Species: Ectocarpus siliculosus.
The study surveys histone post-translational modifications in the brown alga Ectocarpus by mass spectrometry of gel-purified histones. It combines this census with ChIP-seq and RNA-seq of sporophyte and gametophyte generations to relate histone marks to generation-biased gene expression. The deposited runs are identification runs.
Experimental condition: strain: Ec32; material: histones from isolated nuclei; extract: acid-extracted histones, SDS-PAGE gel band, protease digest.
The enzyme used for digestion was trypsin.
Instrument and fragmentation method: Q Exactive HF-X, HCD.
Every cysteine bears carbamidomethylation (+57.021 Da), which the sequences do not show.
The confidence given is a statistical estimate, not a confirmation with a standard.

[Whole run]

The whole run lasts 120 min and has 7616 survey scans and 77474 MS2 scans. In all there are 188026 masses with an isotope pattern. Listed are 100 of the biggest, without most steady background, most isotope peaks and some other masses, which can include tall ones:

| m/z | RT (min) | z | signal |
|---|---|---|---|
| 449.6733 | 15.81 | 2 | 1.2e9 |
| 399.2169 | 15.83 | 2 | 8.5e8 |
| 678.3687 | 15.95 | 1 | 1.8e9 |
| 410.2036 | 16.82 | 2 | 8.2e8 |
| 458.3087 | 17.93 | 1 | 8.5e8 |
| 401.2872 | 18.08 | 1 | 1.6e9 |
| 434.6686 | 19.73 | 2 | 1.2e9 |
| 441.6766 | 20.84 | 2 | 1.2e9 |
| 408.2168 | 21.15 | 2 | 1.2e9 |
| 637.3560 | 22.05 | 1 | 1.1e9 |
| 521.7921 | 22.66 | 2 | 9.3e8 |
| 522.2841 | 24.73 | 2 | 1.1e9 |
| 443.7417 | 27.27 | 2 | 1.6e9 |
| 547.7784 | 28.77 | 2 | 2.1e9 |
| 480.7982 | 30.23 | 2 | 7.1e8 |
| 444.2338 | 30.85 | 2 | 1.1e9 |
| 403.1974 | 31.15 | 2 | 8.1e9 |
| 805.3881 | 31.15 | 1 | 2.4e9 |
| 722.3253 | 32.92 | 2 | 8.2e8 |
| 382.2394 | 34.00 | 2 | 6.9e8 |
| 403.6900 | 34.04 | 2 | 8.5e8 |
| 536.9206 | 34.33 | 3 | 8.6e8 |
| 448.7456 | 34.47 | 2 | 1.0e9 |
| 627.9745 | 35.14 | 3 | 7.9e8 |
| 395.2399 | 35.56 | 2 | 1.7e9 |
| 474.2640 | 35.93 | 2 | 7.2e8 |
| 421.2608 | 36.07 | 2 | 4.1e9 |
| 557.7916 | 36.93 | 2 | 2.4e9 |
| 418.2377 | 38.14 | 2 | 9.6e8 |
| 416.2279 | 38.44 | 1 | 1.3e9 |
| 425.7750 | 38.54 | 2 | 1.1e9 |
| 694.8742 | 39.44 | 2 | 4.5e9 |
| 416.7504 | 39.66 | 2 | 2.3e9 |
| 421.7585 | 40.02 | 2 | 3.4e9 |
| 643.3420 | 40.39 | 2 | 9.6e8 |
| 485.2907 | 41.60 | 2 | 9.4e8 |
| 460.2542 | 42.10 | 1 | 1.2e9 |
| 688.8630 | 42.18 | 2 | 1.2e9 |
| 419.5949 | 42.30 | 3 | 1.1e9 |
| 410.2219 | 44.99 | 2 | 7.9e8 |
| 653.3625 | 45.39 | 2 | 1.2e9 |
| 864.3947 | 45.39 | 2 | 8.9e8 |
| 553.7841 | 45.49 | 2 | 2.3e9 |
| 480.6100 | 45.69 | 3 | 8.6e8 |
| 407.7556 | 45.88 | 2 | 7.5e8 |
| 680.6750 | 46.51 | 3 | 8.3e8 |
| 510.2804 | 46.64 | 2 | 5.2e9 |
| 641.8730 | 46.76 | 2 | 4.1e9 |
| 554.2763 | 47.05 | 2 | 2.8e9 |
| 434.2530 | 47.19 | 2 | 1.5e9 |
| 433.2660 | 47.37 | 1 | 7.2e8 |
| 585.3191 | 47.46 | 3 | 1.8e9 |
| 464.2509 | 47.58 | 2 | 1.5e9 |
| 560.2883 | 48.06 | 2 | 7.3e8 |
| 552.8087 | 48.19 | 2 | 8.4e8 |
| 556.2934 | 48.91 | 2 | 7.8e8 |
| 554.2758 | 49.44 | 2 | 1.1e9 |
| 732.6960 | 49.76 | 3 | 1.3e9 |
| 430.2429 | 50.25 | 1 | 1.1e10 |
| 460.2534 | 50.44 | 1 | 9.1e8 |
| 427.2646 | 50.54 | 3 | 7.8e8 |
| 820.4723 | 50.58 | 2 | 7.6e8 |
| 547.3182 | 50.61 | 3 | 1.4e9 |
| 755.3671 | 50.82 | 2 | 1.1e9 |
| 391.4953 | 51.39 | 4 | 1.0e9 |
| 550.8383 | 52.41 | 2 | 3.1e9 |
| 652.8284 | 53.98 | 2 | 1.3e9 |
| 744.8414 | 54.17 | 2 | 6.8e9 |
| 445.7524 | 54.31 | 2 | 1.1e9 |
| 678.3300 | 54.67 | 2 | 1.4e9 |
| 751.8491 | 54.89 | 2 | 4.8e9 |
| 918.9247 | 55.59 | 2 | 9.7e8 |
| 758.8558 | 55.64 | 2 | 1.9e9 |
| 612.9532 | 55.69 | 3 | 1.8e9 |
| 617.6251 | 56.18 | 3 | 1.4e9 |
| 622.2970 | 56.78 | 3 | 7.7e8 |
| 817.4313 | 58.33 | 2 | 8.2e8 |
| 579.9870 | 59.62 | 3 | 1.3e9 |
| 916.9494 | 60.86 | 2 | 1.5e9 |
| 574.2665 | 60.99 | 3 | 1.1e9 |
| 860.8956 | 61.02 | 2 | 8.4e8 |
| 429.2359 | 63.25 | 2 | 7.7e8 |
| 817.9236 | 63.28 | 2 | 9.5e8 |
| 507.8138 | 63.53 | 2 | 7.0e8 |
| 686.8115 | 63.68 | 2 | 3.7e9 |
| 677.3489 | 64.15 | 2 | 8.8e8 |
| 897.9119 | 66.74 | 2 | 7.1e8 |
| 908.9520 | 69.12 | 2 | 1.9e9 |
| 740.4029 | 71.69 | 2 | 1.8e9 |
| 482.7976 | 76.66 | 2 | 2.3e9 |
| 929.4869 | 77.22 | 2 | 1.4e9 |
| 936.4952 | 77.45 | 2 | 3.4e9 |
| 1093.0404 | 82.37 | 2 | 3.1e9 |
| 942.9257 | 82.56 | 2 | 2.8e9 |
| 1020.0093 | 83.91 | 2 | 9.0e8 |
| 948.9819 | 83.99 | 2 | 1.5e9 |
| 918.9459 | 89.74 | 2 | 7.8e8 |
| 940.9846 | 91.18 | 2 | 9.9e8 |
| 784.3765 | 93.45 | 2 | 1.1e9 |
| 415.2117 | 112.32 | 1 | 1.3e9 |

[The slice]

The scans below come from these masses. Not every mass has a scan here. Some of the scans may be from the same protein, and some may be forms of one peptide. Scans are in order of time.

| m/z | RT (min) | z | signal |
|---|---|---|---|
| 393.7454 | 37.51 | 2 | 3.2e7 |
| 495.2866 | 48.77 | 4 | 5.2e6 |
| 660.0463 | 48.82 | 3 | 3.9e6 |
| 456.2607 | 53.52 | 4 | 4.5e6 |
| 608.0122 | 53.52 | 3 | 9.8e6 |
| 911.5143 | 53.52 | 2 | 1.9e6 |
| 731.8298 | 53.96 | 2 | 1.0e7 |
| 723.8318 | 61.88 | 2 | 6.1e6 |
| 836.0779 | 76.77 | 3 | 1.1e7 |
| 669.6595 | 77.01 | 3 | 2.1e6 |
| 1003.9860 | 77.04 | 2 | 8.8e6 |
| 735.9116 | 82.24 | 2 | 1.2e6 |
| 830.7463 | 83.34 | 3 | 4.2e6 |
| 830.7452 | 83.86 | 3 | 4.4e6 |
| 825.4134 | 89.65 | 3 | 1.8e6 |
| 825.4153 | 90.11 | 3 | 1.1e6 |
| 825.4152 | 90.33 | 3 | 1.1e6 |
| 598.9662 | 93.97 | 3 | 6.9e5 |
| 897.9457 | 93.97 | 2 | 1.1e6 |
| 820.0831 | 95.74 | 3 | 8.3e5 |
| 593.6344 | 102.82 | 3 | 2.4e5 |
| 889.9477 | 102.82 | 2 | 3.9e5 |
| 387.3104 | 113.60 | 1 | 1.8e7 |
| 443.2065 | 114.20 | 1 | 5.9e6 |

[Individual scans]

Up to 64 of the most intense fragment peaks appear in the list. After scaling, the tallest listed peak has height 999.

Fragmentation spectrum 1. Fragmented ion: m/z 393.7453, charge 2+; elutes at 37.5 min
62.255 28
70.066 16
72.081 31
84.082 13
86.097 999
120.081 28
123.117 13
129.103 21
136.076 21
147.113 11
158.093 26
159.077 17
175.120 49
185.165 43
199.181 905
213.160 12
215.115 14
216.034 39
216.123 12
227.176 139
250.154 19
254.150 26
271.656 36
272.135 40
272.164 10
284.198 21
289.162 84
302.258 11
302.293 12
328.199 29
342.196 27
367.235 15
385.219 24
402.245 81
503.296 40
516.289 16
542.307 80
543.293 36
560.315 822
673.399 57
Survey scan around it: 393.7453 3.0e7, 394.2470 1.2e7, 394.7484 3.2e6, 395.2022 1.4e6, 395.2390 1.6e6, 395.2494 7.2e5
Peptide: LIGTLGGR
Certainty: 99%
Close rivals: none found
From: ATP-dependent zinc metalloprotease FtsH (ftsH, D1J722)
What each peak is: 86.097 [imm. L/I], 158.093 [y1-NH3], 159.077 [internal-GT], 175.120 [y1], 199.181 [a2], 215.115 [y2-NH3], 227.176 [b2], 271.656 [y6-H2O^2+], 272.135 [y3-NH3], 284.198 [b3], 289.162 [y3], 328.199 [y7-H2O^2+], 367.235 [b4-H2O], 385.219 [y4-NH3], 402.245 [y4], 503.296 [y5], 542.307 [y6-H2O], 543.293 [y6-NH3], 560.315 [y6], 673.399 [y7]

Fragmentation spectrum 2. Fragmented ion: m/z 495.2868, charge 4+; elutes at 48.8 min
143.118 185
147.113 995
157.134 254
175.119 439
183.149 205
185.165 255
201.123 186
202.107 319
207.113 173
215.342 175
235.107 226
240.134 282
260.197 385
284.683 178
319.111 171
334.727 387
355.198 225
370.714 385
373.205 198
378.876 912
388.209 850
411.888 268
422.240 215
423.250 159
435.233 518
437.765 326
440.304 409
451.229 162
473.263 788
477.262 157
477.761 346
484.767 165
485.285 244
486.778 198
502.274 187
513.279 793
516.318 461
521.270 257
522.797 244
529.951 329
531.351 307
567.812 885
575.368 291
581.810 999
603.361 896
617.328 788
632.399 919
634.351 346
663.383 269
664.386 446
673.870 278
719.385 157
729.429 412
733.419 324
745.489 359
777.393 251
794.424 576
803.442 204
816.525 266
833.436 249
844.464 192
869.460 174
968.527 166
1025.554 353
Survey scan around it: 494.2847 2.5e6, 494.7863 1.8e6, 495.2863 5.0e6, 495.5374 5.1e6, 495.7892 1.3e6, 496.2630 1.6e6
Peptide: RLVAYHEVGHALTGTLLK
Certainty: 99%
Close rivals: none found
From: ATP-dependent zinc metalloprotease FtsH (ftsH, D1J722)
What each peak is: 147.113 [y1], 207.113 [internal-AY-CO], 235.107 [internal-AY], 260.197 [y2], 370.714 [b6^2+], 373.205 [internal-LTGT], 388.209 [b10^3+], 411.888 [b11^3+], 435.233 [b7^2+], 440.304 [b4], 484.767 [b8^2+], 502.274 [b14^3+], 513.279 [b9^2+], 531.351 [y5], 575.368 [a5], 581.810 [b10^2+], 603.361 [b5], 617.328 [b11^2+], 632.399 [y6], 673.870 [b12^2+], 745.489 [y7], 794.424 [b15-H2O^2+], 816.525 [y8], 869.460 [b7], 968.527 [b8], 1025.554 [b9]

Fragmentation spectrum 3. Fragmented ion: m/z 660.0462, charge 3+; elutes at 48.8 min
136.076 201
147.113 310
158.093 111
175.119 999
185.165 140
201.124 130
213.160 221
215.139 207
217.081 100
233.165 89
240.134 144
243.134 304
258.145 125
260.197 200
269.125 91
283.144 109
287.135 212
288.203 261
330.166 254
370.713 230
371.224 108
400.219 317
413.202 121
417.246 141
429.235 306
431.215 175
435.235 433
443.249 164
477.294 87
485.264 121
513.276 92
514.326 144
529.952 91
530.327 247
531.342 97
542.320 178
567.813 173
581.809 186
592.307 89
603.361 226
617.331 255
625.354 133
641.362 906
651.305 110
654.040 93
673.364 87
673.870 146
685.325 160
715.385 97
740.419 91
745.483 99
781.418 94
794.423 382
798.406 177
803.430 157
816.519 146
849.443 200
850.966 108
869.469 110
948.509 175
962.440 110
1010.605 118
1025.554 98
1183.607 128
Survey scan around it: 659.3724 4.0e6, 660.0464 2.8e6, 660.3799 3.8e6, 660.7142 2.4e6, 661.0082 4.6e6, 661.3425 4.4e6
The same neutral mass as scan 2, in a different charge state and at about the same time. The peaks in common include scan 2's b9^2+, b10^2+, b11^2+, b12^2+, y1, y2, y7 and y8.
Peptide: RLVAYHEVGHALTGTLLK
Certainty: 99%
Close rivals: none found
From: ATP-dependent zinc metalloprotease FtsH (ftsH, D1J722)
What each peak is: 136.076 [imm. Y], 147.113 [y1], 260.197 [y2], 370.713 [b6^2+], 435.235 [b7^2+], 477.294 [y9^2+], 513.276 [b9^2+], 514.326 [y5-NH3], 581.809 [b10^2+], 603.361 [b5], 617.331 [b11^2+], 654.040 [prec-H2O^3+], 673.870 [b12^2+], 715.385 [b13-H2O^2+], 740.419 [b6], 745.483 [y7], 794.423 [b15-H2O^2+], 803.430 [b15^2+], 816.519 [y8], 850.966 [b16-H2O^2+], 869.469 [b7], 1010.605 [y10], 1025.554 [b9]
Probable second peptide in the scan: ERAEQALPNEGIQQLER (3+, m/z 661.01): 175.119 [y1], 417.246 [y3], 673.364 [y5], 685.325 [b6], 798.406 [b7], 1183.607 [y10]

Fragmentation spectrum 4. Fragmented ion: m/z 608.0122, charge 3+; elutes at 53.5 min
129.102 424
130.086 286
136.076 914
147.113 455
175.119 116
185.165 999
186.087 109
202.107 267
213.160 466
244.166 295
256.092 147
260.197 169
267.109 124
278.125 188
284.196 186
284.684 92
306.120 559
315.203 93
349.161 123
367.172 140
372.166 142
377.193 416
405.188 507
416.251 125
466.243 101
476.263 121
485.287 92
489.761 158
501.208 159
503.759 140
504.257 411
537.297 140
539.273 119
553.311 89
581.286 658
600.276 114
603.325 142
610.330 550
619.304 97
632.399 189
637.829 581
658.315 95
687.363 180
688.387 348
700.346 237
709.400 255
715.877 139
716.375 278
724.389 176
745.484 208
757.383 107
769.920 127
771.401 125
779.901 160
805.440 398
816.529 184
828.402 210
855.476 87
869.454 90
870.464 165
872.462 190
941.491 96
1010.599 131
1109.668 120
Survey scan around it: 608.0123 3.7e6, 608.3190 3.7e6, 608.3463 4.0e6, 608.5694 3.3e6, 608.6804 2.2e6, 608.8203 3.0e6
Against scan 3, this peptide measures about 156.10 Da lighter. The peaks in common include that scan's y1, y2, y7 and y10. Moved by the same mass, divided by the ion's charge: scan 3's b9 to 869.454 (b8 here), b10^2+ to 503.759 (b9^2+ here), b11^2+ to 539.273 (b10^2+ here).
Peptide: LVAYHEVGHALTGTLLK
Certainty: 99%
Close rivals: none found
From: ATP-dependent zinc metalloprotease FtsH (ftsH, D1J722)
What each peak is: 129.102 [y1-H2O], 130.086 [y1-NH3], 136.076 [imm. Y], 147.113 [y1], 185.165 [a2], 213.160 [b2], 260.197 [y2], 284.196 [b3], 372.166 [internal-AYH], 501.208 [internal-AYHE], 503.759 [b9^2+], 537.297 [y15^3+], 539.273 [b10^2+], 632.399 [y6], 688.387 [y13^2+], 716.375 [b14-H2O^2+], 745.484 [y7], 769.920 [y14^2+], 805.440 [y15^2+], 869.454 [b8], 1010.599 [y10], 1109.668 [y11]

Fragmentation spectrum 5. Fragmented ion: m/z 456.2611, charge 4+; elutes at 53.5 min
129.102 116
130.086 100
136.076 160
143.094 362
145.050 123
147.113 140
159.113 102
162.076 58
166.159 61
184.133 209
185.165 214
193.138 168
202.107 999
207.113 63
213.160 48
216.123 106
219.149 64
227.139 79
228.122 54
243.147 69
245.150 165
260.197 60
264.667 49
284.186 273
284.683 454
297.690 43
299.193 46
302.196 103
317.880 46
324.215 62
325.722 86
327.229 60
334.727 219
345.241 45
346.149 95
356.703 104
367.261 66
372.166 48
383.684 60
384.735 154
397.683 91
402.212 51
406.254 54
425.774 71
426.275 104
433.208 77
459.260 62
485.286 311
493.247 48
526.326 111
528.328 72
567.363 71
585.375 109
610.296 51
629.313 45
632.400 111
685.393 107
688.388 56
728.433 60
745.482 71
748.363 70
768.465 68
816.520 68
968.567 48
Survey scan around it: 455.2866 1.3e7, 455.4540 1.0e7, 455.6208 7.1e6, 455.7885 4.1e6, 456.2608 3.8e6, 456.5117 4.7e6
Same neutral mass as scan 4, at another charge and at about the same time. Shared peaks include scan 4's b2, y1, y2, y6, y7 and y13^2+.
Peptide: LVAYHEVGHALTGTLLK
Certainty: 90%
Close rivals: none found
From: ATP-dependent zinc metalloprotease FtsH (ftsH, D1J722)
What each peak is: 129.102 [y1-H2O], 130.086 [y1-NH3], 136.076 [imm. Y], 147.113 [y1], 185.165 [a2], 213.160 [b2], 260.197 [y2], 459.260 [y13^3+], 632.400 [y6], 688.388 [y13^2+], 745.482 [y7], 816.520 [y8]

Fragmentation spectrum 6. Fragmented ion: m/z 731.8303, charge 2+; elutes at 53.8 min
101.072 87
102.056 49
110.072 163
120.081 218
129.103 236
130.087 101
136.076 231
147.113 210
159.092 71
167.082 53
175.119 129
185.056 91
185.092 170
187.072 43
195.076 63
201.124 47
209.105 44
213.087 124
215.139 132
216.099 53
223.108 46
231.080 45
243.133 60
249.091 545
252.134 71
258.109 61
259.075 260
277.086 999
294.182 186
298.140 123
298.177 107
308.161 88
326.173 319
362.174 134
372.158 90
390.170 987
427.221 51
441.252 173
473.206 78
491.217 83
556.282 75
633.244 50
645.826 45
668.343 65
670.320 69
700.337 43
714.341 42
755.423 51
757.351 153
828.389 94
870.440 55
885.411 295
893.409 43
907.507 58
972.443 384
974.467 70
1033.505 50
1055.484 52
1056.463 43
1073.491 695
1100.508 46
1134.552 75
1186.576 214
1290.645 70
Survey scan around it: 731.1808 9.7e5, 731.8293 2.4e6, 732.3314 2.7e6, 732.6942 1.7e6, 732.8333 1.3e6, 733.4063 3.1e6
Peptide: M(+15.99)EITSGASNDFFK
Certainty: 99%
Close rivals: none found
From: ATP-dependent zinc metalloprotease FtsH (ftsH, D1J722)
What each peak is: 102.056 [imm. E], 120.081 [imm. F], 129.103 [y1-H2O], 130.087 [y1-NH3], 147.113 [y1], 213.087 [b2-CH4SO], 215.139 [internal-IT], 216.099 [internal-SGA], 243.133 [internal-EI], 249.091 [a2], 259.075 [b2-H2O], 277.086 [b2], 294.182 [y2], 326.173 [b3-CH4SO], 362.174 [a3], 372.158 [b3-H2O], 390.170 [b3], 427.221 [b4-CH4SO], 441.252 [y3], 473.206 [b4-H2O], 491.217 [b4], 556.282 [y4], 670.320 [y5], 757.351 [y6], 828.389 [y7], 885.411 [y8], 972.443 [y9], 1055.484 [y10-H2O], 1056.463 [y10-NH3], 1073.491 [y10], 1186.576 [y11]

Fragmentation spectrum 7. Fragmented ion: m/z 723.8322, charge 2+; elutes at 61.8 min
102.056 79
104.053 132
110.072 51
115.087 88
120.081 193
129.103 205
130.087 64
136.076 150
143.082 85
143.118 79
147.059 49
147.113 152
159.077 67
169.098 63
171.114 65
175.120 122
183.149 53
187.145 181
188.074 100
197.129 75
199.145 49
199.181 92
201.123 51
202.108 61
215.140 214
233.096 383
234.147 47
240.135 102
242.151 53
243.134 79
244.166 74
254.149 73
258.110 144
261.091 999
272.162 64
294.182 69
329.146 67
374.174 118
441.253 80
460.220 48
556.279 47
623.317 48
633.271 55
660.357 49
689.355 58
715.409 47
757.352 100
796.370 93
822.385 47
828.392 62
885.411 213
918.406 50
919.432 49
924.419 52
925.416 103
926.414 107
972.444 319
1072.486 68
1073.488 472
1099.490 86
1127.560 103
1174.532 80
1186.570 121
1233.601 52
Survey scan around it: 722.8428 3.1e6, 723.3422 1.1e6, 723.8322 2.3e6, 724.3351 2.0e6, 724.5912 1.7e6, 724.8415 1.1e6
Compared with scan 6, this peptide measures about 16.00 Da lighter. The peaks in common include that scan's y3, y4, y6, y7, y8, y9, y10 and y11. Shifted by that mass: scan 6's b2 to 261.091, b3 to 374.174.
Peptide: MEITSGASNDFFK
Certainty: 99%
Close rivals: none found
From: ATP-dependent zinc metalloprotease FtsH (ftsH, D1J722)
What each peak is: 102.056 [imm. E], 104.053 [imm. M], 120.081 [imm. F], 129.103 [y1-H2O], 130.087 [y1-NH3], 147.113 [y1], 159.077 [internal-AS], 187.145 [internal-IT-CO], 197.129 [internal-IT-H2O], 215.140 [internal-IT], 233.096 [a2], 243.134 [internal-EI], 261.091 [b2], 294.182 [y2], 374.174 [b3], 441.253 [y3], 556.279 [y4], 757.352 [y6], 828.392 [y7], 885.411 [y8], 972.444 [y9], 1073.488 [y10], 1186.570 [y11]

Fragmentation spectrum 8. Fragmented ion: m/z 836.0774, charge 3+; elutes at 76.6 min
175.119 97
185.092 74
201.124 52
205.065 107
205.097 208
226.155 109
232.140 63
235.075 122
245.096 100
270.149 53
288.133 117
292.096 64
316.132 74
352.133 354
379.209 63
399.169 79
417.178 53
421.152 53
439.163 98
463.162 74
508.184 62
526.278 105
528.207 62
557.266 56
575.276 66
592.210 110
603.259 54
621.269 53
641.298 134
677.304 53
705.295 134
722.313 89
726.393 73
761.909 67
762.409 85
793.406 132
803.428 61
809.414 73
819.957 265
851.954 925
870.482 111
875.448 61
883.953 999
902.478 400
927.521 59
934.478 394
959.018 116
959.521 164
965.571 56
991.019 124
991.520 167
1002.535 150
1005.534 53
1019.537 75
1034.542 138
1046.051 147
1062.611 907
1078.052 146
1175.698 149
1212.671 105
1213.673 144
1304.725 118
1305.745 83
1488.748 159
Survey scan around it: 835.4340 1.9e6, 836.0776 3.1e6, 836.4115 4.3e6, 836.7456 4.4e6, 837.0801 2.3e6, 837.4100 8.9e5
Peptide: FGM(+15.99)SSLTPMAM(+31.99)ELPKPTIFFGR
Certainty: 50%
Close rivals: FGM(+15.99)SSLTPM(+31.99)AMELPKPTIFFGR (confidence 40%)
From: ATP-dependent zinc metalloprotease FtsH (ftsH, D1J722)
What each peak is (top candidate): 175.119 [y1], 201.124 [internal-SL], 205.065 [internal-GM(+15.99)], 205.097 [b2], 226.155 [internal-PK], 232.140 [y2], 235.075 [internal-M(+15.99)S], 288.133 [b3-CH4SO], 292.096 [internal-GM(+15.99)S], 352.133 [b3], 379.209 [y3], 421.152 [b4-H2O], 439.163 [b4], 508.184 [b5-H2O], 526.278 [y4], 592.210 [internal-PMAM(+31.99)E], 621.269 [b6-H2O], 705.295 [internal-PMAM(+31.99)EL], 722.313 [b7-H2O], 875.448 [y15-NH3^2+], 883.953 [y15^2+], 934.478 [y16^2+], 991.019 [y17^2+], 991.520 [y17^2+ isotope], 1034.542 [y18^2+], 1062.611 [y9], 1078.052 [y19^2+], 1175.698 [y10]

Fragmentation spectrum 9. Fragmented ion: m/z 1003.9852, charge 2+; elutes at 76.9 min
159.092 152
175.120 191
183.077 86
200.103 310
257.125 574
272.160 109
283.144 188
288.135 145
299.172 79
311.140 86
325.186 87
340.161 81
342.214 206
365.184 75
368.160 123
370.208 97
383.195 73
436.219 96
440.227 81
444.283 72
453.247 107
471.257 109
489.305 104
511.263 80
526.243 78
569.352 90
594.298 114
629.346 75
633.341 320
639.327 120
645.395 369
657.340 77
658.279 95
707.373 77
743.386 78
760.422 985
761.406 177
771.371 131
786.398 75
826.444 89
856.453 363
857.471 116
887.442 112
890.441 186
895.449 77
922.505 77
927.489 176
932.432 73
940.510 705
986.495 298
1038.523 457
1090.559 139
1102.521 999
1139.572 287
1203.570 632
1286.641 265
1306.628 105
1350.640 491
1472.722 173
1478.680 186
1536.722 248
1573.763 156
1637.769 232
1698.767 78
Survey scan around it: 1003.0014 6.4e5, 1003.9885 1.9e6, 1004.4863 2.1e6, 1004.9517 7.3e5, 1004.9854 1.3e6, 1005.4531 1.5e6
Peptide: AQGLTWFTPDEQPLM(+15.99)TR
Certainty: 99%
Close rivals: none found
From: ATP-dependent zinc metalloprotease FtsH (ftsH, D1J722)
What each peak is: 159.092 [imm. W], 175.120 [y1], 183.077 [b2-NH3], 200.103 [b2], 257.125 [b3], 272.160 [internal-GLT], 288.135 [internal-TW], 299.172 [internal-QGL], 342.214 [a4], 370.208 [b4], 453.247 [b5-H2O], 471.257 [b5], 629.346 [a6], 633.341 [y5], 639.327 [b6-H2O], 657.340 [b6], 743.386 [y6-H2O], 761.406 [y6], 786.398 [b7-H2O], 826.444 [y7-CH4SO], 887.442 [b8-H2O], 890.441 [y7], 1038.523 [y9-CH4SO], 1102.521 [y9], 1139.572 [y10-CH4SO], 1203.570 [y10], 1286.641 [y11-CH4SO], 1350.640 [y11], 1472.722 [y12-CH4SO], 1536.722 [y12], 1573.763 [y13-CH4SO], 1637.769 [y13]

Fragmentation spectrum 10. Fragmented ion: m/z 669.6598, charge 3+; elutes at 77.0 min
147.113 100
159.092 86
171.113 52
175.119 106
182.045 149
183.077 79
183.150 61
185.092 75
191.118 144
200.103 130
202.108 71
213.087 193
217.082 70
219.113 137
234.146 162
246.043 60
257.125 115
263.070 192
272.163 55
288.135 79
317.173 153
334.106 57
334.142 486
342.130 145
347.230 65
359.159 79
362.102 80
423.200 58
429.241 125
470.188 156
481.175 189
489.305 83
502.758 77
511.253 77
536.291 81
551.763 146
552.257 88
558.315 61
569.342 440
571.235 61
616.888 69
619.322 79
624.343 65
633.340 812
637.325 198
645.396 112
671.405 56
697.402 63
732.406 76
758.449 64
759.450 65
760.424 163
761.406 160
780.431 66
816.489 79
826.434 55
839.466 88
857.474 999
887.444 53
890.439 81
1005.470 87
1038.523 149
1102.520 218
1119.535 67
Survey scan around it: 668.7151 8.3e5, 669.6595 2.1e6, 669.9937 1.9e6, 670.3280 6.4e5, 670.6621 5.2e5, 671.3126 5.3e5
Same neutral mass as scan 9, at another charge and at about the same time. Shared peaks include scan 9's b2, b3, y1, y5, y7 and y9.
Peptide: AQGLTWFTPDEQPLM(+15.99)TR
Certainty: 99%
Close rivals: none found
From: ATP-dependent zinc metalloprotease FtsH (ftsH, D1J722)
What each peak is: 159.092 [imm. W], 175.119 [y1], 183.077 [b2-NH3], 200.103 [b2], 257.125 [b3], 272.163 [internal-GLT], 317.173 [y5^2+], 342.130 [internal-PDE], 423.200 [y3], 470.188 [internal-PDEQ], 536.291 [y4], 551.763 [y9^2+], 569.342 [y5-CH4SO], 633.340 [y5], 697.402 [y6-CH4SO], 887.444 [b8-H2O], 890.439 [y7], 1005.470 [y8], 1038.523 [y9-CH4SO], 1102.520 [y9]

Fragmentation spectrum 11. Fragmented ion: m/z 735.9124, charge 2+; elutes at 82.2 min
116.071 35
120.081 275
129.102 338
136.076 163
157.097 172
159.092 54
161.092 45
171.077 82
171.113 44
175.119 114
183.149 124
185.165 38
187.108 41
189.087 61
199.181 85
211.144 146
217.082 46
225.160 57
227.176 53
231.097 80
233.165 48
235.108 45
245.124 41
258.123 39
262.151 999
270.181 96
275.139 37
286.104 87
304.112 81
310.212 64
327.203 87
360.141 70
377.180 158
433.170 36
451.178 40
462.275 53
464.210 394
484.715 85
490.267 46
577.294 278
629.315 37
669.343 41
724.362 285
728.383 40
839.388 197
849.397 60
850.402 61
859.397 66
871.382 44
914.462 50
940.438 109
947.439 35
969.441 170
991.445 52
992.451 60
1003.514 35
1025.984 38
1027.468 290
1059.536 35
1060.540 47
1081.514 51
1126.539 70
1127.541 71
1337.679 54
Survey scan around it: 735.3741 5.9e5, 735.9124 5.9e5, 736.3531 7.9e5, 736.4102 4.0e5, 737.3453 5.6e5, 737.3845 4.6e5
Peptide: IIAGLEGVLLN(+0.98)DSR
Certainty: 40%
Close rivals: none found
From: ATP-dependent zinc metalloprotease FtsH (ftsH, D1J722), if the peptide is right
What each peak is: 175.119 [y1], 199.181 [a2], 227.176 [b2], 245.124 [y2-NH3], 262.151 [y2], 270.181 [internal-GVL], 377.180 [y3], 1003.514 [y9]

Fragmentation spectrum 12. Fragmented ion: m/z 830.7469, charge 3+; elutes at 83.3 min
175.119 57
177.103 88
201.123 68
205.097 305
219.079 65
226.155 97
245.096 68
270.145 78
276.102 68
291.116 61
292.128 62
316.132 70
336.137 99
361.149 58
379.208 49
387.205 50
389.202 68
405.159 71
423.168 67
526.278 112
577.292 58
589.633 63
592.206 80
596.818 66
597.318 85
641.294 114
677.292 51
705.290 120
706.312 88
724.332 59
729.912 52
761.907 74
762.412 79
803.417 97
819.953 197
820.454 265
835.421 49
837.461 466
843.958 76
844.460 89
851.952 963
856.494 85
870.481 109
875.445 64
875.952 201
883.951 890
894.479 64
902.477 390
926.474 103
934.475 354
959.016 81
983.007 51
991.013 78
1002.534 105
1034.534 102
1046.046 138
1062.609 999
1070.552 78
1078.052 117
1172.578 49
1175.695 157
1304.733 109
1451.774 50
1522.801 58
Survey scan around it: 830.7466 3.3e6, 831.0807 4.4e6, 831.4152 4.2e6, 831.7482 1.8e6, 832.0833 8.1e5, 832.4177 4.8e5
Peptide: FGMSSLTPM(+15.99)AM(+15.99)ELPKPTIFFGR
Certainty: 99%
Close rivals: none found
From: ATP-dependent zinc metalloprotease FtsH (ftsH, D1J722)
What each peak is: 175.119 [y1], 177.103 [a2], 201.123 [internal-SL], 205.097 [b2], 219.079 [internal-MS], 226.155 [internal-PK], 245.096 [internal-PM(+15.99)], 276.102 [internal-GMS], 316.132 [internal-PM(+15.99)A], 336.137 [b3], 379.208 [y3], 389.202 [internal-SSLT], 405.159 [b4-H2O], 423.168 [b4], 526.278 [y4], 592.206 [internal-PM(+15.99)AM(+15.99)E], 705.290 [internal-PM(+15.99)AM(+15.99)EL], 724.332 [b7], 729.912 [y13-CH4SO^2+], 761.907 [y13^2+], 762.412 [y13^2+ isotope], 835.421 [y14^2+], 837.461 [y7], 851.952 [y15-CH4SO^2+], 875.445 [y15-NH3^2+], 883.951 [y15^2+], 902.477 [y16-CH4SO^2+], 934.475 [y16^2+], 959.016 [y17-CH4SO^2+], 991.013 [y17^2+], 1002.534 [y18-CH4SO^2+], 1034.534 [y18^2+], 1046.046 [y19-CH4SO^2+], 1062.609 [y9], 1078.052 [y19^2+], 1175.695 [y10], 1304.733 [y11], 1451.774 [y12], 1522.801 [y13]

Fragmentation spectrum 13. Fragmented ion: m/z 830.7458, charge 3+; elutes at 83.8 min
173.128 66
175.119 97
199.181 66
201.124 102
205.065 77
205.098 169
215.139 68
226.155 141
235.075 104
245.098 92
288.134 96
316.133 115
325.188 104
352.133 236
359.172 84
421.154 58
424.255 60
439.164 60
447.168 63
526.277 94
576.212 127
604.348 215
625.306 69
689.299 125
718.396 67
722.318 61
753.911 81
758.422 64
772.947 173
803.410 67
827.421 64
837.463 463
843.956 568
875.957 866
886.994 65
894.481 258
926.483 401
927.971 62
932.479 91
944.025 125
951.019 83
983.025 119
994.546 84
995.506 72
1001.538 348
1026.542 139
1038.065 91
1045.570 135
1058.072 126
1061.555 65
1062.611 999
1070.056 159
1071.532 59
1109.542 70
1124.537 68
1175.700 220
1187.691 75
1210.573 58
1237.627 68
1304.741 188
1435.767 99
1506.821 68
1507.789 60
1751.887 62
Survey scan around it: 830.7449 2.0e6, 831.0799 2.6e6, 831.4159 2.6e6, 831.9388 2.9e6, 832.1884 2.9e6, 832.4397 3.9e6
Same precursor as scan 12. A modification may sit on another residue here, which would move the fragments between the two sites. The peaks in common include that scan's b2, y1, y4, y7, y9, y10 and y11.
Peptide: FGM(+15.99)SSLTPM(+15.99)AMELPKPTIFFGR
Certainty: 99%
Close rivals: none found
From: ATP-dependent zinc metalloprotease FtsH (ftsH, D1J722)
What each peak is: 173.128 [internal-SL-CO], 175.119 [y1], 201.124 [internal-SL], 205.065 [internal-GM(+15.99)], 205.098 [b2], 215.139 [internal-LT], 226.155 [internal-PK], 235.075 [internal-M(+15.99)S], 245.098 [internal-PM(+15.99)], 288.134 [b3-CH4SO], 316.133 [internal-PM(+15.99)A], 352.133 [b3], 421.154 [b4-H2O], 424.255 [internal-PKPT], 439.164 [b4], 526.277 [y4], 689.299 [internal-PM(+15.99)AMEL], 718.396 [y12^2+], 722.318 [b7-H2O], 753.911 [y13^2+], 827.421 [y14^2+], 837.463 [y7], 843.956 [y15-CH4SO^2+], 875.957 [y15^2+], 894.481 [y16-CH4SO^2+], 926.483 [y16^2+], 951.019 [y17-CH4SO^2+], 983.025 [y17^2+], 994.546 [y18-CH4SO^2+], 1026.542 [y18^2+], 1061.555 [y19-NH3^2+], 1062.611 [y9], 1070.056 [y19^2+], 1175.700 [y10], 1304.741 [y11], 1435.767 [y12], 1506.821 [y13]

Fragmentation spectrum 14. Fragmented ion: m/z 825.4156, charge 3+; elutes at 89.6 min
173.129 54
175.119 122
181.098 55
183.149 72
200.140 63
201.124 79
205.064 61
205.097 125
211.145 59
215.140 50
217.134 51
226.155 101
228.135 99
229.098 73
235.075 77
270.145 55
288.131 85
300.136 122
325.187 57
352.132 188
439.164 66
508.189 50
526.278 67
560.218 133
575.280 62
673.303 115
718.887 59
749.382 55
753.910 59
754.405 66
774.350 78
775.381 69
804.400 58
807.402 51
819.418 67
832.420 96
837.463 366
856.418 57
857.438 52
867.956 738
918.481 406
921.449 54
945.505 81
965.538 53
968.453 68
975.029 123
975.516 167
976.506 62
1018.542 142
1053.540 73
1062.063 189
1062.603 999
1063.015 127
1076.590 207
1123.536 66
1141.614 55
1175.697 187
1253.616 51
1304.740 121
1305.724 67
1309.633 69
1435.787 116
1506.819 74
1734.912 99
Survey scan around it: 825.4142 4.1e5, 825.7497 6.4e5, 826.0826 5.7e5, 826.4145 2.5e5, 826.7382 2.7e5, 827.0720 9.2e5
Against scan 13, the neutral mass is about 15.99 Da lighter. The peaks in common include that scan's y4, y7, y9, y10, y11, y12, y13 and y13^2+. Shifted by that mass, divided by the ion's charge: that scan's y15^2+ to 867.956, y16^2+ to 918.481, y17^2+ to 975.029, y18^2+ to 1018.542, y19^2+ to 1062.063.
Peptide: FGM(+15.99)SSLTPMAMELPKPTIFFGR
Certainty: 99%
Close rivals: none found
From: ATP-dependent zinc metalloprotease FtsH (ftsH, D1J722)
What each peak is: 173.129 [internal-SL-CO], 175.119 [y1], 183.149 [internal-LP-CO], 201.124 [internal-SL], 205.064 [internal-GM(+15.99)], 205.097 [b2], 211.145 [internal-LP], 215.140 [internal-LT], 226.155 [internal-PK], 235.075 [internal-M(+15.99)S], 300.136 [internal-PMA], 352.132 [b3], 439.164 [b4], 508.189 [b5-H2O], 526.278 [y4], 560.218 [internal-PMAME], 575.280 [b6-CH4SO], 673.303 [internal-PMAMEL], 753.910 [y13^2+], 754.405 [y13^2+ isotope], 837.463 [y7], 867.956 [y15^2+], 918.481 [y16^2+], 975.029 [y17^2+], 1018.542 [y18^2+], 1053.540 [y19-NH3^2+], 1062.063 [y19^2+], 1062.603 [y9], 1175.697 [y10], 1304.740 [y11], 1435.787 [y12], 1506.819 [y13], 1734.912 [y15]

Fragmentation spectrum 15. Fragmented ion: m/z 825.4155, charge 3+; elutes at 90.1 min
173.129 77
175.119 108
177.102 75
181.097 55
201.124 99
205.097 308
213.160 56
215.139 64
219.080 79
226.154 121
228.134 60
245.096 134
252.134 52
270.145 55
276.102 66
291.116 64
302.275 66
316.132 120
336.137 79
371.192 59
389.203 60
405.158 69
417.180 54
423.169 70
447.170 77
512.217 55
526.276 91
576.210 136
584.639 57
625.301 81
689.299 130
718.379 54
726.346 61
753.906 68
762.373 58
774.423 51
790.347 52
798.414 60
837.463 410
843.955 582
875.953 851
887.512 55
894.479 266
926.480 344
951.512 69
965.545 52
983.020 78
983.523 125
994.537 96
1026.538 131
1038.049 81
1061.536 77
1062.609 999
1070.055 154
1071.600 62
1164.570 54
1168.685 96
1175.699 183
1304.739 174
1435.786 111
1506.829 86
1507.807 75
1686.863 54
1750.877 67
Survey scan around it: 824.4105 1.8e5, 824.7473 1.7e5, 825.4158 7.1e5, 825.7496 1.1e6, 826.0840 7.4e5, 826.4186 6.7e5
The same precursor as scan 14. A modification may sit on another residue here, which would move the fragments between the two sites. The peaks in common include that scan's y4, y7, y9, y10, y11, y12, y13 and y13^2+.
Peptide: FGMSSLTPM(+15.99)AMELPKPTIFFGR
Certainty: 98%
Close rivals: none found
From: ATP-dependent zinc metalloprotease FtsH (ftsH, D1J722)
What each peak is: 173.129 [internal-SL-CO], 175.119 [y1], 177.102 [a2], 201.124 [internal-SL], 205.097 [b2], 215.139 [internal-LT], 219.080 [internal-MS], 226.154 [internal-PK], 245.096 [internal-PM(+15.99)], 276.102 [internal-GMS], 316.132 [internal-PM(+15.99)A], 336.137 [b3], 389.203 [internal-SSLT], 405.158 [b4-H2O], 417.180 [internal-TPM(+15.99)A], 423.169 [b4], 447.170 [internal-PM(+15.99)AM], 526.276 [y4], 689.299 [internal-PM(+15.99)AMEL], 753.906 [y13^2+], 837.463 [y7], 843.955 [y15-CH4SO^2+], 875.953 [y15^2+], 894.479 [y16-CH4SO^2+], 926.480 [y16^2+], 965.545 [y8], 983.020 [y17^2+], 983.523 [y17^2+ isotope], 994.537 [y18-CH4SO^2+], 1026.538 [y18^2+], 1038.049 [y19-CH4SO^2+], 1061.536 [y19-NH3^2+], 1062.609 [y9], 1070.055 [y19^2+], 1175.699 [y10], 1304.739 [y11], 1435.786 [y12], 1506.829 [y13], 1750.877 [y15]

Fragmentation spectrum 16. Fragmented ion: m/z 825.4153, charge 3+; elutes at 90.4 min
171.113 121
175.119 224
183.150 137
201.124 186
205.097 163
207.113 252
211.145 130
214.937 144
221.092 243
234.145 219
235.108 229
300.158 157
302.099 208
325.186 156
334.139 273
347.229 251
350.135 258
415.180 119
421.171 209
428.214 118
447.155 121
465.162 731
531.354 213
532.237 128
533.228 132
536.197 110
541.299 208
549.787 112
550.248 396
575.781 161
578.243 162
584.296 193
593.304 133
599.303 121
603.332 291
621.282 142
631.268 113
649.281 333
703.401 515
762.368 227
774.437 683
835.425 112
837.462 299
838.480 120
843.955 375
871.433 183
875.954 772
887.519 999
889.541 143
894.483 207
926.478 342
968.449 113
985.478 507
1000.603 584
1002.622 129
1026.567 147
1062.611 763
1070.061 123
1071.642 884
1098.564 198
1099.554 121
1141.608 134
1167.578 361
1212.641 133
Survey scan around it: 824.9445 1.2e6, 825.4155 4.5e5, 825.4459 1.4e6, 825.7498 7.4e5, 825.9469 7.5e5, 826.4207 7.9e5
Same precursor as scan 15 and at about the same time. A modification may sit on another residue here, which would move the fragments between the two sites. Recurring here: scan 15's b2, y1, y7, y9, y15^2+, y16^2+ and y19^2+.
Peptide: FGMSSLTPMAM(+15.99)ELPKPTIFFGR
Certainty: 55%
Close rivals: FGMSSLTPM(+15.99)AMELPKPTIFFGR (confidence 30%)
From: ATP-dependent zinc metalloprotease FtsH (ftsH, D1J722)
What each peak is (top candidate): 175.119 [y1], 205.097 [b2], 837.462 [y7], 843.955 [y15-CH4SO^2+], 875.954 [y15^2+], 894.483 [y16-CH4SO^2+], 926.478 [y16^2+], 1062.611 [y9], 1070.061 [y19^2+]
Probable second peptide in the scan: YGEDIAILAGDALLSK (2+, m/z 824.94): 221.092 [b2], 234.145 [y2], 347.229 [y3], 350.135 [b3], 465.162 [b4], 531.354 [y5], 578.243 [b5], 649.281 [b6], 703.401 [y7], 762.368 [b7], 774.437 [y8], 887.519 [y9], 1000.603 [y10], 1071.642 [y11]

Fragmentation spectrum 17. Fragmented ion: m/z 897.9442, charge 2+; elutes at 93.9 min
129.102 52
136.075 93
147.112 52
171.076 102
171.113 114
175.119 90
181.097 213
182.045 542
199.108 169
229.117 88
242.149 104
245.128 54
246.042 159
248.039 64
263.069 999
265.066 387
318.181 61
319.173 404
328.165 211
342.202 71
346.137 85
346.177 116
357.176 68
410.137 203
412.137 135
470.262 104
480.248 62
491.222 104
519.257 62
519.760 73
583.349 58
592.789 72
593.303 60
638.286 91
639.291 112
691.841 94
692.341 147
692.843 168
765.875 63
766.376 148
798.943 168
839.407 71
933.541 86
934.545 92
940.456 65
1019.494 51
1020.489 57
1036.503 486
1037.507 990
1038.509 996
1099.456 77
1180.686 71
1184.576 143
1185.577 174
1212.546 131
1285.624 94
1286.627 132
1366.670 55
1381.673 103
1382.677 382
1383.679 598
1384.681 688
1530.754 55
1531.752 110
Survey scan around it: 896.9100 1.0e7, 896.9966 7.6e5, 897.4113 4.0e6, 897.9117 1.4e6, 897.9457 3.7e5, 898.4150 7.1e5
Peptide: IDLQIIEM(+15.99)VEDGFEK
Certainty: 90%
Close rivals: none found
From: ATP-dependent zinc metalloprotease FtsH (ftsH, D1J722)
What each peak is: 129.102 [y1-H2O], 147.112 [y1], 229.117 [b2], 342.202 [b3], 470.262 [b4], 480.248 [y4], 583.349 [b5], 1099.456 [y9], 1212.546 [y10]

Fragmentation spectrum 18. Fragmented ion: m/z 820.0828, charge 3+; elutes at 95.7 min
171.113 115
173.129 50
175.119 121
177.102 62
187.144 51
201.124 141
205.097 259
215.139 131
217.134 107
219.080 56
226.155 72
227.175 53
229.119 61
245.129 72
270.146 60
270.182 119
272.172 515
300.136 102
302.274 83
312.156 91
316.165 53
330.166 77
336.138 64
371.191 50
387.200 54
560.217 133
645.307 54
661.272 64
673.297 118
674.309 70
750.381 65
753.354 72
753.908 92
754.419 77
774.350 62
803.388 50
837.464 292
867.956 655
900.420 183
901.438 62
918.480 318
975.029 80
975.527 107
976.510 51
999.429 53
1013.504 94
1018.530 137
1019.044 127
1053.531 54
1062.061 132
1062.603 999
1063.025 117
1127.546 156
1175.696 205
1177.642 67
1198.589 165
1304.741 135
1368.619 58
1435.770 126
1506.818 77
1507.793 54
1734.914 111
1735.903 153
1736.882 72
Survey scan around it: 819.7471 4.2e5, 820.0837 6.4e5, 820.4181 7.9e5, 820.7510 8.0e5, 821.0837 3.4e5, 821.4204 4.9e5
Against scan 15, the neutral mass is about 16.00 Da lighter. The peaks in common include scan 15's y1, y7, y9, y10, y11, y12, y13 and y13^2+. Shifted by that mass, divided by the ion's charge: that scan's y15 to 1734.914, y15^2+ to 867.956, y16^2+ to 918.480, y17^2+ to 975.029, y18^2+ to 1018.530.
Peptide: FGMSSLTPMAMELPKPTIFFGR
Certainty: 99%
Close rivals: none found
From: ATP-dependent zinc metalloprotease FtsH (ftsH, D1J722)
What each peak is: 173.129 [internal-SL-CO], 175.119 [y1], 177.102 [a2], 187.144 [internal-LT-CO], 201.124 [internal-SL], 205.097 [b2], 215.139 [internal-LT], 219.080 [internal-MS], 226.155 [internal-PK], 300.136 [internal-PMA], 336.138 [b3], 753.908 [y13^2+], 803.388 [b8-H2O], 837.464 [y7], 867.956 [y15^2+], 901.438 [b17-H2O^2+], 918.480 [y16^2+], 975.029 [y17^2+], 975.527 [y17^2+ isotope], 1018.530 [y18^2+], 1053.531 [y19-NH3^2+], 1062.061 [y19^2+], 1062.603 [y9], 1175.696 [y10], 1304.741 [y11], 1435.770 [y12], 1506.818 [y13], 1734.914 [y15], 1735.903 [y15 isotope]

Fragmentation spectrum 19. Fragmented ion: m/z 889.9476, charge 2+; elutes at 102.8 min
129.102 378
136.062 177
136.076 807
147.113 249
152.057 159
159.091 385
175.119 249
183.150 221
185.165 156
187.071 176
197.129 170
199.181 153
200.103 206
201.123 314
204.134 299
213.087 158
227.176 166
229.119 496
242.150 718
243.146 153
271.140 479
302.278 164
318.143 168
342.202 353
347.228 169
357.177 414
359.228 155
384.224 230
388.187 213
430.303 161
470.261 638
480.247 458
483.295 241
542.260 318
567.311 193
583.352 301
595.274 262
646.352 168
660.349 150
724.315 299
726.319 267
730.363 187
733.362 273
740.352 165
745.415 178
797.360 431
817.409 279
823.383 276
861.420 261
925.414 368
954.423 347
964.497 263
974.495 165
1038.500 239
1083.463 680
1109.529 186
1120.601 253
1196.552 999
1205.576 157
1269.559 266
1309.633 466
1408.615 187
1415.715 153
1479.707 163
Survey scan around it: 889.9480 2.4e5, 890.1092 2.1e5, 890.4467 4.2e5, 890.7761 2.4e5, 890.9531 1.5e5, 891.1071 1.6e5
Against scan 17, the neutral mass is about 15.99 Da lighter. Recurring here: scan 17's b2, b3, b4, b5, y1 and y4. Moved by the same mass: that scan's y9 to 1083.463, y10 to 1196.552.
Peptide: IDLQIIEMVEDGFEK
Certainty: 99%
Close rivals: none found
From: ATP-dependent zinc metalloprotease FtsH (ftsH, D1J722)
What each peak is: 129.102 [y1-H2O], 147.113 [y1], 201.123 [a2], 229.119 [b2], 342.202 [b3], 357.177 [internal-DLQ], 470.261 [b4], 480.247 [y4], 583.352 [b5], 595.274 [y5], 724.315 [y6], 823.383 [y7], 954.423 [y8], 1083.463 [y9], 1196.552 [y10], 1309.633 [y11]
Probable second peptide in the scan: AAGAIVYVTEVDPICALQAAM(+15.99)EGFR (3+, m/z 890.11): 175.119 [y1], 200.103 [b3], 271.140 [b4], 384.224 [b5], 483.295 [b6], 646.352 [b7], 797.360 [y7], 925.414 [y8], 1038.500 [y9], 1479.707 [y13]

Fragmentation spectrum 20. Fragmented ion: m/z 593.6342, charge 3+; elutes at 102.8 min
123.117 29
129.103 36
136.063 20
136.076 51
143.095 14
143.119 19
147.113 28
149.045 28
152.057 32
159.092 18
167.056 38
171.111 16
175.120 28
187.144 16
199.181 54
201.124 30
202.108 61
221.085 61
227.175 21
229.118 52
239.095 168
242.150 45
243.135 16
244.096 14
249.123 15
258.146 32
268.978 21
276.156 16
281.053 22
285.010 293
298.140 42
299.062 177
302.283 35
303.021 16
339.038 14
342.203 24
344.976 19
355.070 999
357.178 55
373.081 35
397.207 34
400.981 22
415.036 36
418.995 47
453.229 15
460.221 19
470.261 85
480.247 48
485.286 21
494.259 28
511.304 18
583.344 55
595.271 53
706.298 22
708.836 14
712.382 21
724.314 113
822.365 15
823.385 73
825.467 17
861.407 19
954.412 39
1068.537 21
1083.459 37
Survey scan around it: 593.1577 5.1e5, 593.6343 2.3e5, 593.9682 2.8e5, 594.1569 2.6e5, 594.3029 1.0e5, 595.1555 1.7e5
Same neutral mass as scan 19, in a different charge state and at about the same time. Recurring here: that scan's b4, b5, y1, y4, y5, y6, y7 and y9.
Peptide: IDLQIIEMVEDGFEK
Certainty: 99%
Close rivals: none found
From: ATP-dependent zinc metalloprotease FtsH (ftsH, D1J722)
What each peak is: 129.103 [y1-H2O], 147.113 [y1], 201.124 [a2], 229.118 [b2], 258.146 [y2-H2O], 276.156 [y2], 298.140 [y5^2+], 342.203 [b3], 357.178 [internal-DLQ], 453.229 [b4-NH3], 470.261 [b4], 480.247 [y4], 583.344 [b5], 595.271 [y5], 706.298 [y6-H2O], 724.314 [y6], 823.385 [y7], 825.467 [b7], 1083.459 [y9]

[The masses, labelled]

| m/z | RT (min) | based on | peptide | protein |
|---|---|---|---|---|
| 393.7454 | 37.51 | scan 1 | LIGTLGGR | ftsH |
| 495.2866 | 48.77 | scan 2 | RLVAYHEVGHALTGTLLK | ftsH |
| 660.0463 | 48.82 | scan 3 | RLVAYHEVGHALTGTLLK | ftsH |
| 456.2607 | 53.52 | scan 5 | LVAYHEVGHALTGTLLK | ftsH |
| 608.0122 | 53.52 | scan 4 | LVAYHEVGHALTGTLLK | ftsH |
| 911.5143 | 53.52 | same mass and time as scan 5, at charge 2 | LVAYHEVGHALTGTLLK | ftsH |
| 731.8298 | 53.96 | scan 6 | M(+15.99)EITSGASNDFFK | ftsH |
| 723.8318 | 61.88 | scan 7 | MEITSGASNDFFK | ftsH |
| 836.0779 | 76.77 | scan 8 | FGM(+15.99)SSLTPMAM(+31.99)ELPKPTIFFGR (site uncertain) | ftsH |
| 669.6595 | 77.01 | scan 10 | AQGLTWFTPDEQPLM(+15.99)TR | ftsH |
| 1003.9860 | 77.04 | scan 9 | AQGLTWFTPDEQPLM(+15.99)TR | ftsH |
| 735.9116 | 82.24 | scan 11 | IIAGLEGVLLN(+0.98)DSR (only a guess) | ftsH, if the peptide is right |
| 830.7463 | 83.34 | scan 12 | FGMSSLTPM(+15.99)AM(+15.99)ELPKPTIFFGR | ftsH |
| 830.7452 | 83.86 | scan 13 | FGM(+15.99)SSLTPM(+15.99)AMELPKPTIFFGR | ftsH |
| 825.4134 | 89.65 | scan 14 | FGM(+15.99)SSLTPMAMELPKPTIFFGR | ftsH |
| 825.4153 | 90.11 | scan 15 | FGMSSLTPM(+15.99)AMELPKPTIFFGR | ftsH |
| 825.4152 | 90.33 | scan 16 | FGMSSLTPMAM(+15.99)ELPKPTIFFGR (site uncertain) | ftsH |
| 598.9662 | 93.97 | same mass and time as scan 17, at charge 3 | IDLQIIEM(+15.99)VEDGFEK | ftsH |
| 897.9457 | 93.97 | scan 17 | IDLQIIEM(+15.99)VEDGFEK | ftsH |
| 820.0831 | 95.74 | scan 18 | FGMSSLTPMAMELPKPTIFFGR | ftsH |
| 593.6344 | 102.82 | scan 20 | IDLQIIEMVEDGFEK | ftsH |
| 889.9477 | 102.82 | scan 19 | IDLQIIEMVEDGFEK | ftsH |
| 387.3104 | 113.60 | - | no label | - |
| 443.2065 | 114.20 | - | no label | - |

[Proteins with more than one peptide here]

- Scans 1, 2, 3, 4, 5, 6, 7, 8, 9, 10, 12, 13, 14, 15, 16, 17, 18, 19 and 20: 7 peptides of ATP-dependent zinc metalloprotease FtsH (ftsH, D1J722). These scans cover residues 451-468, 484-500, 507-514, 524-536, 548-569 and 585-599 of its 661 residues. Scan 11 may belong here too.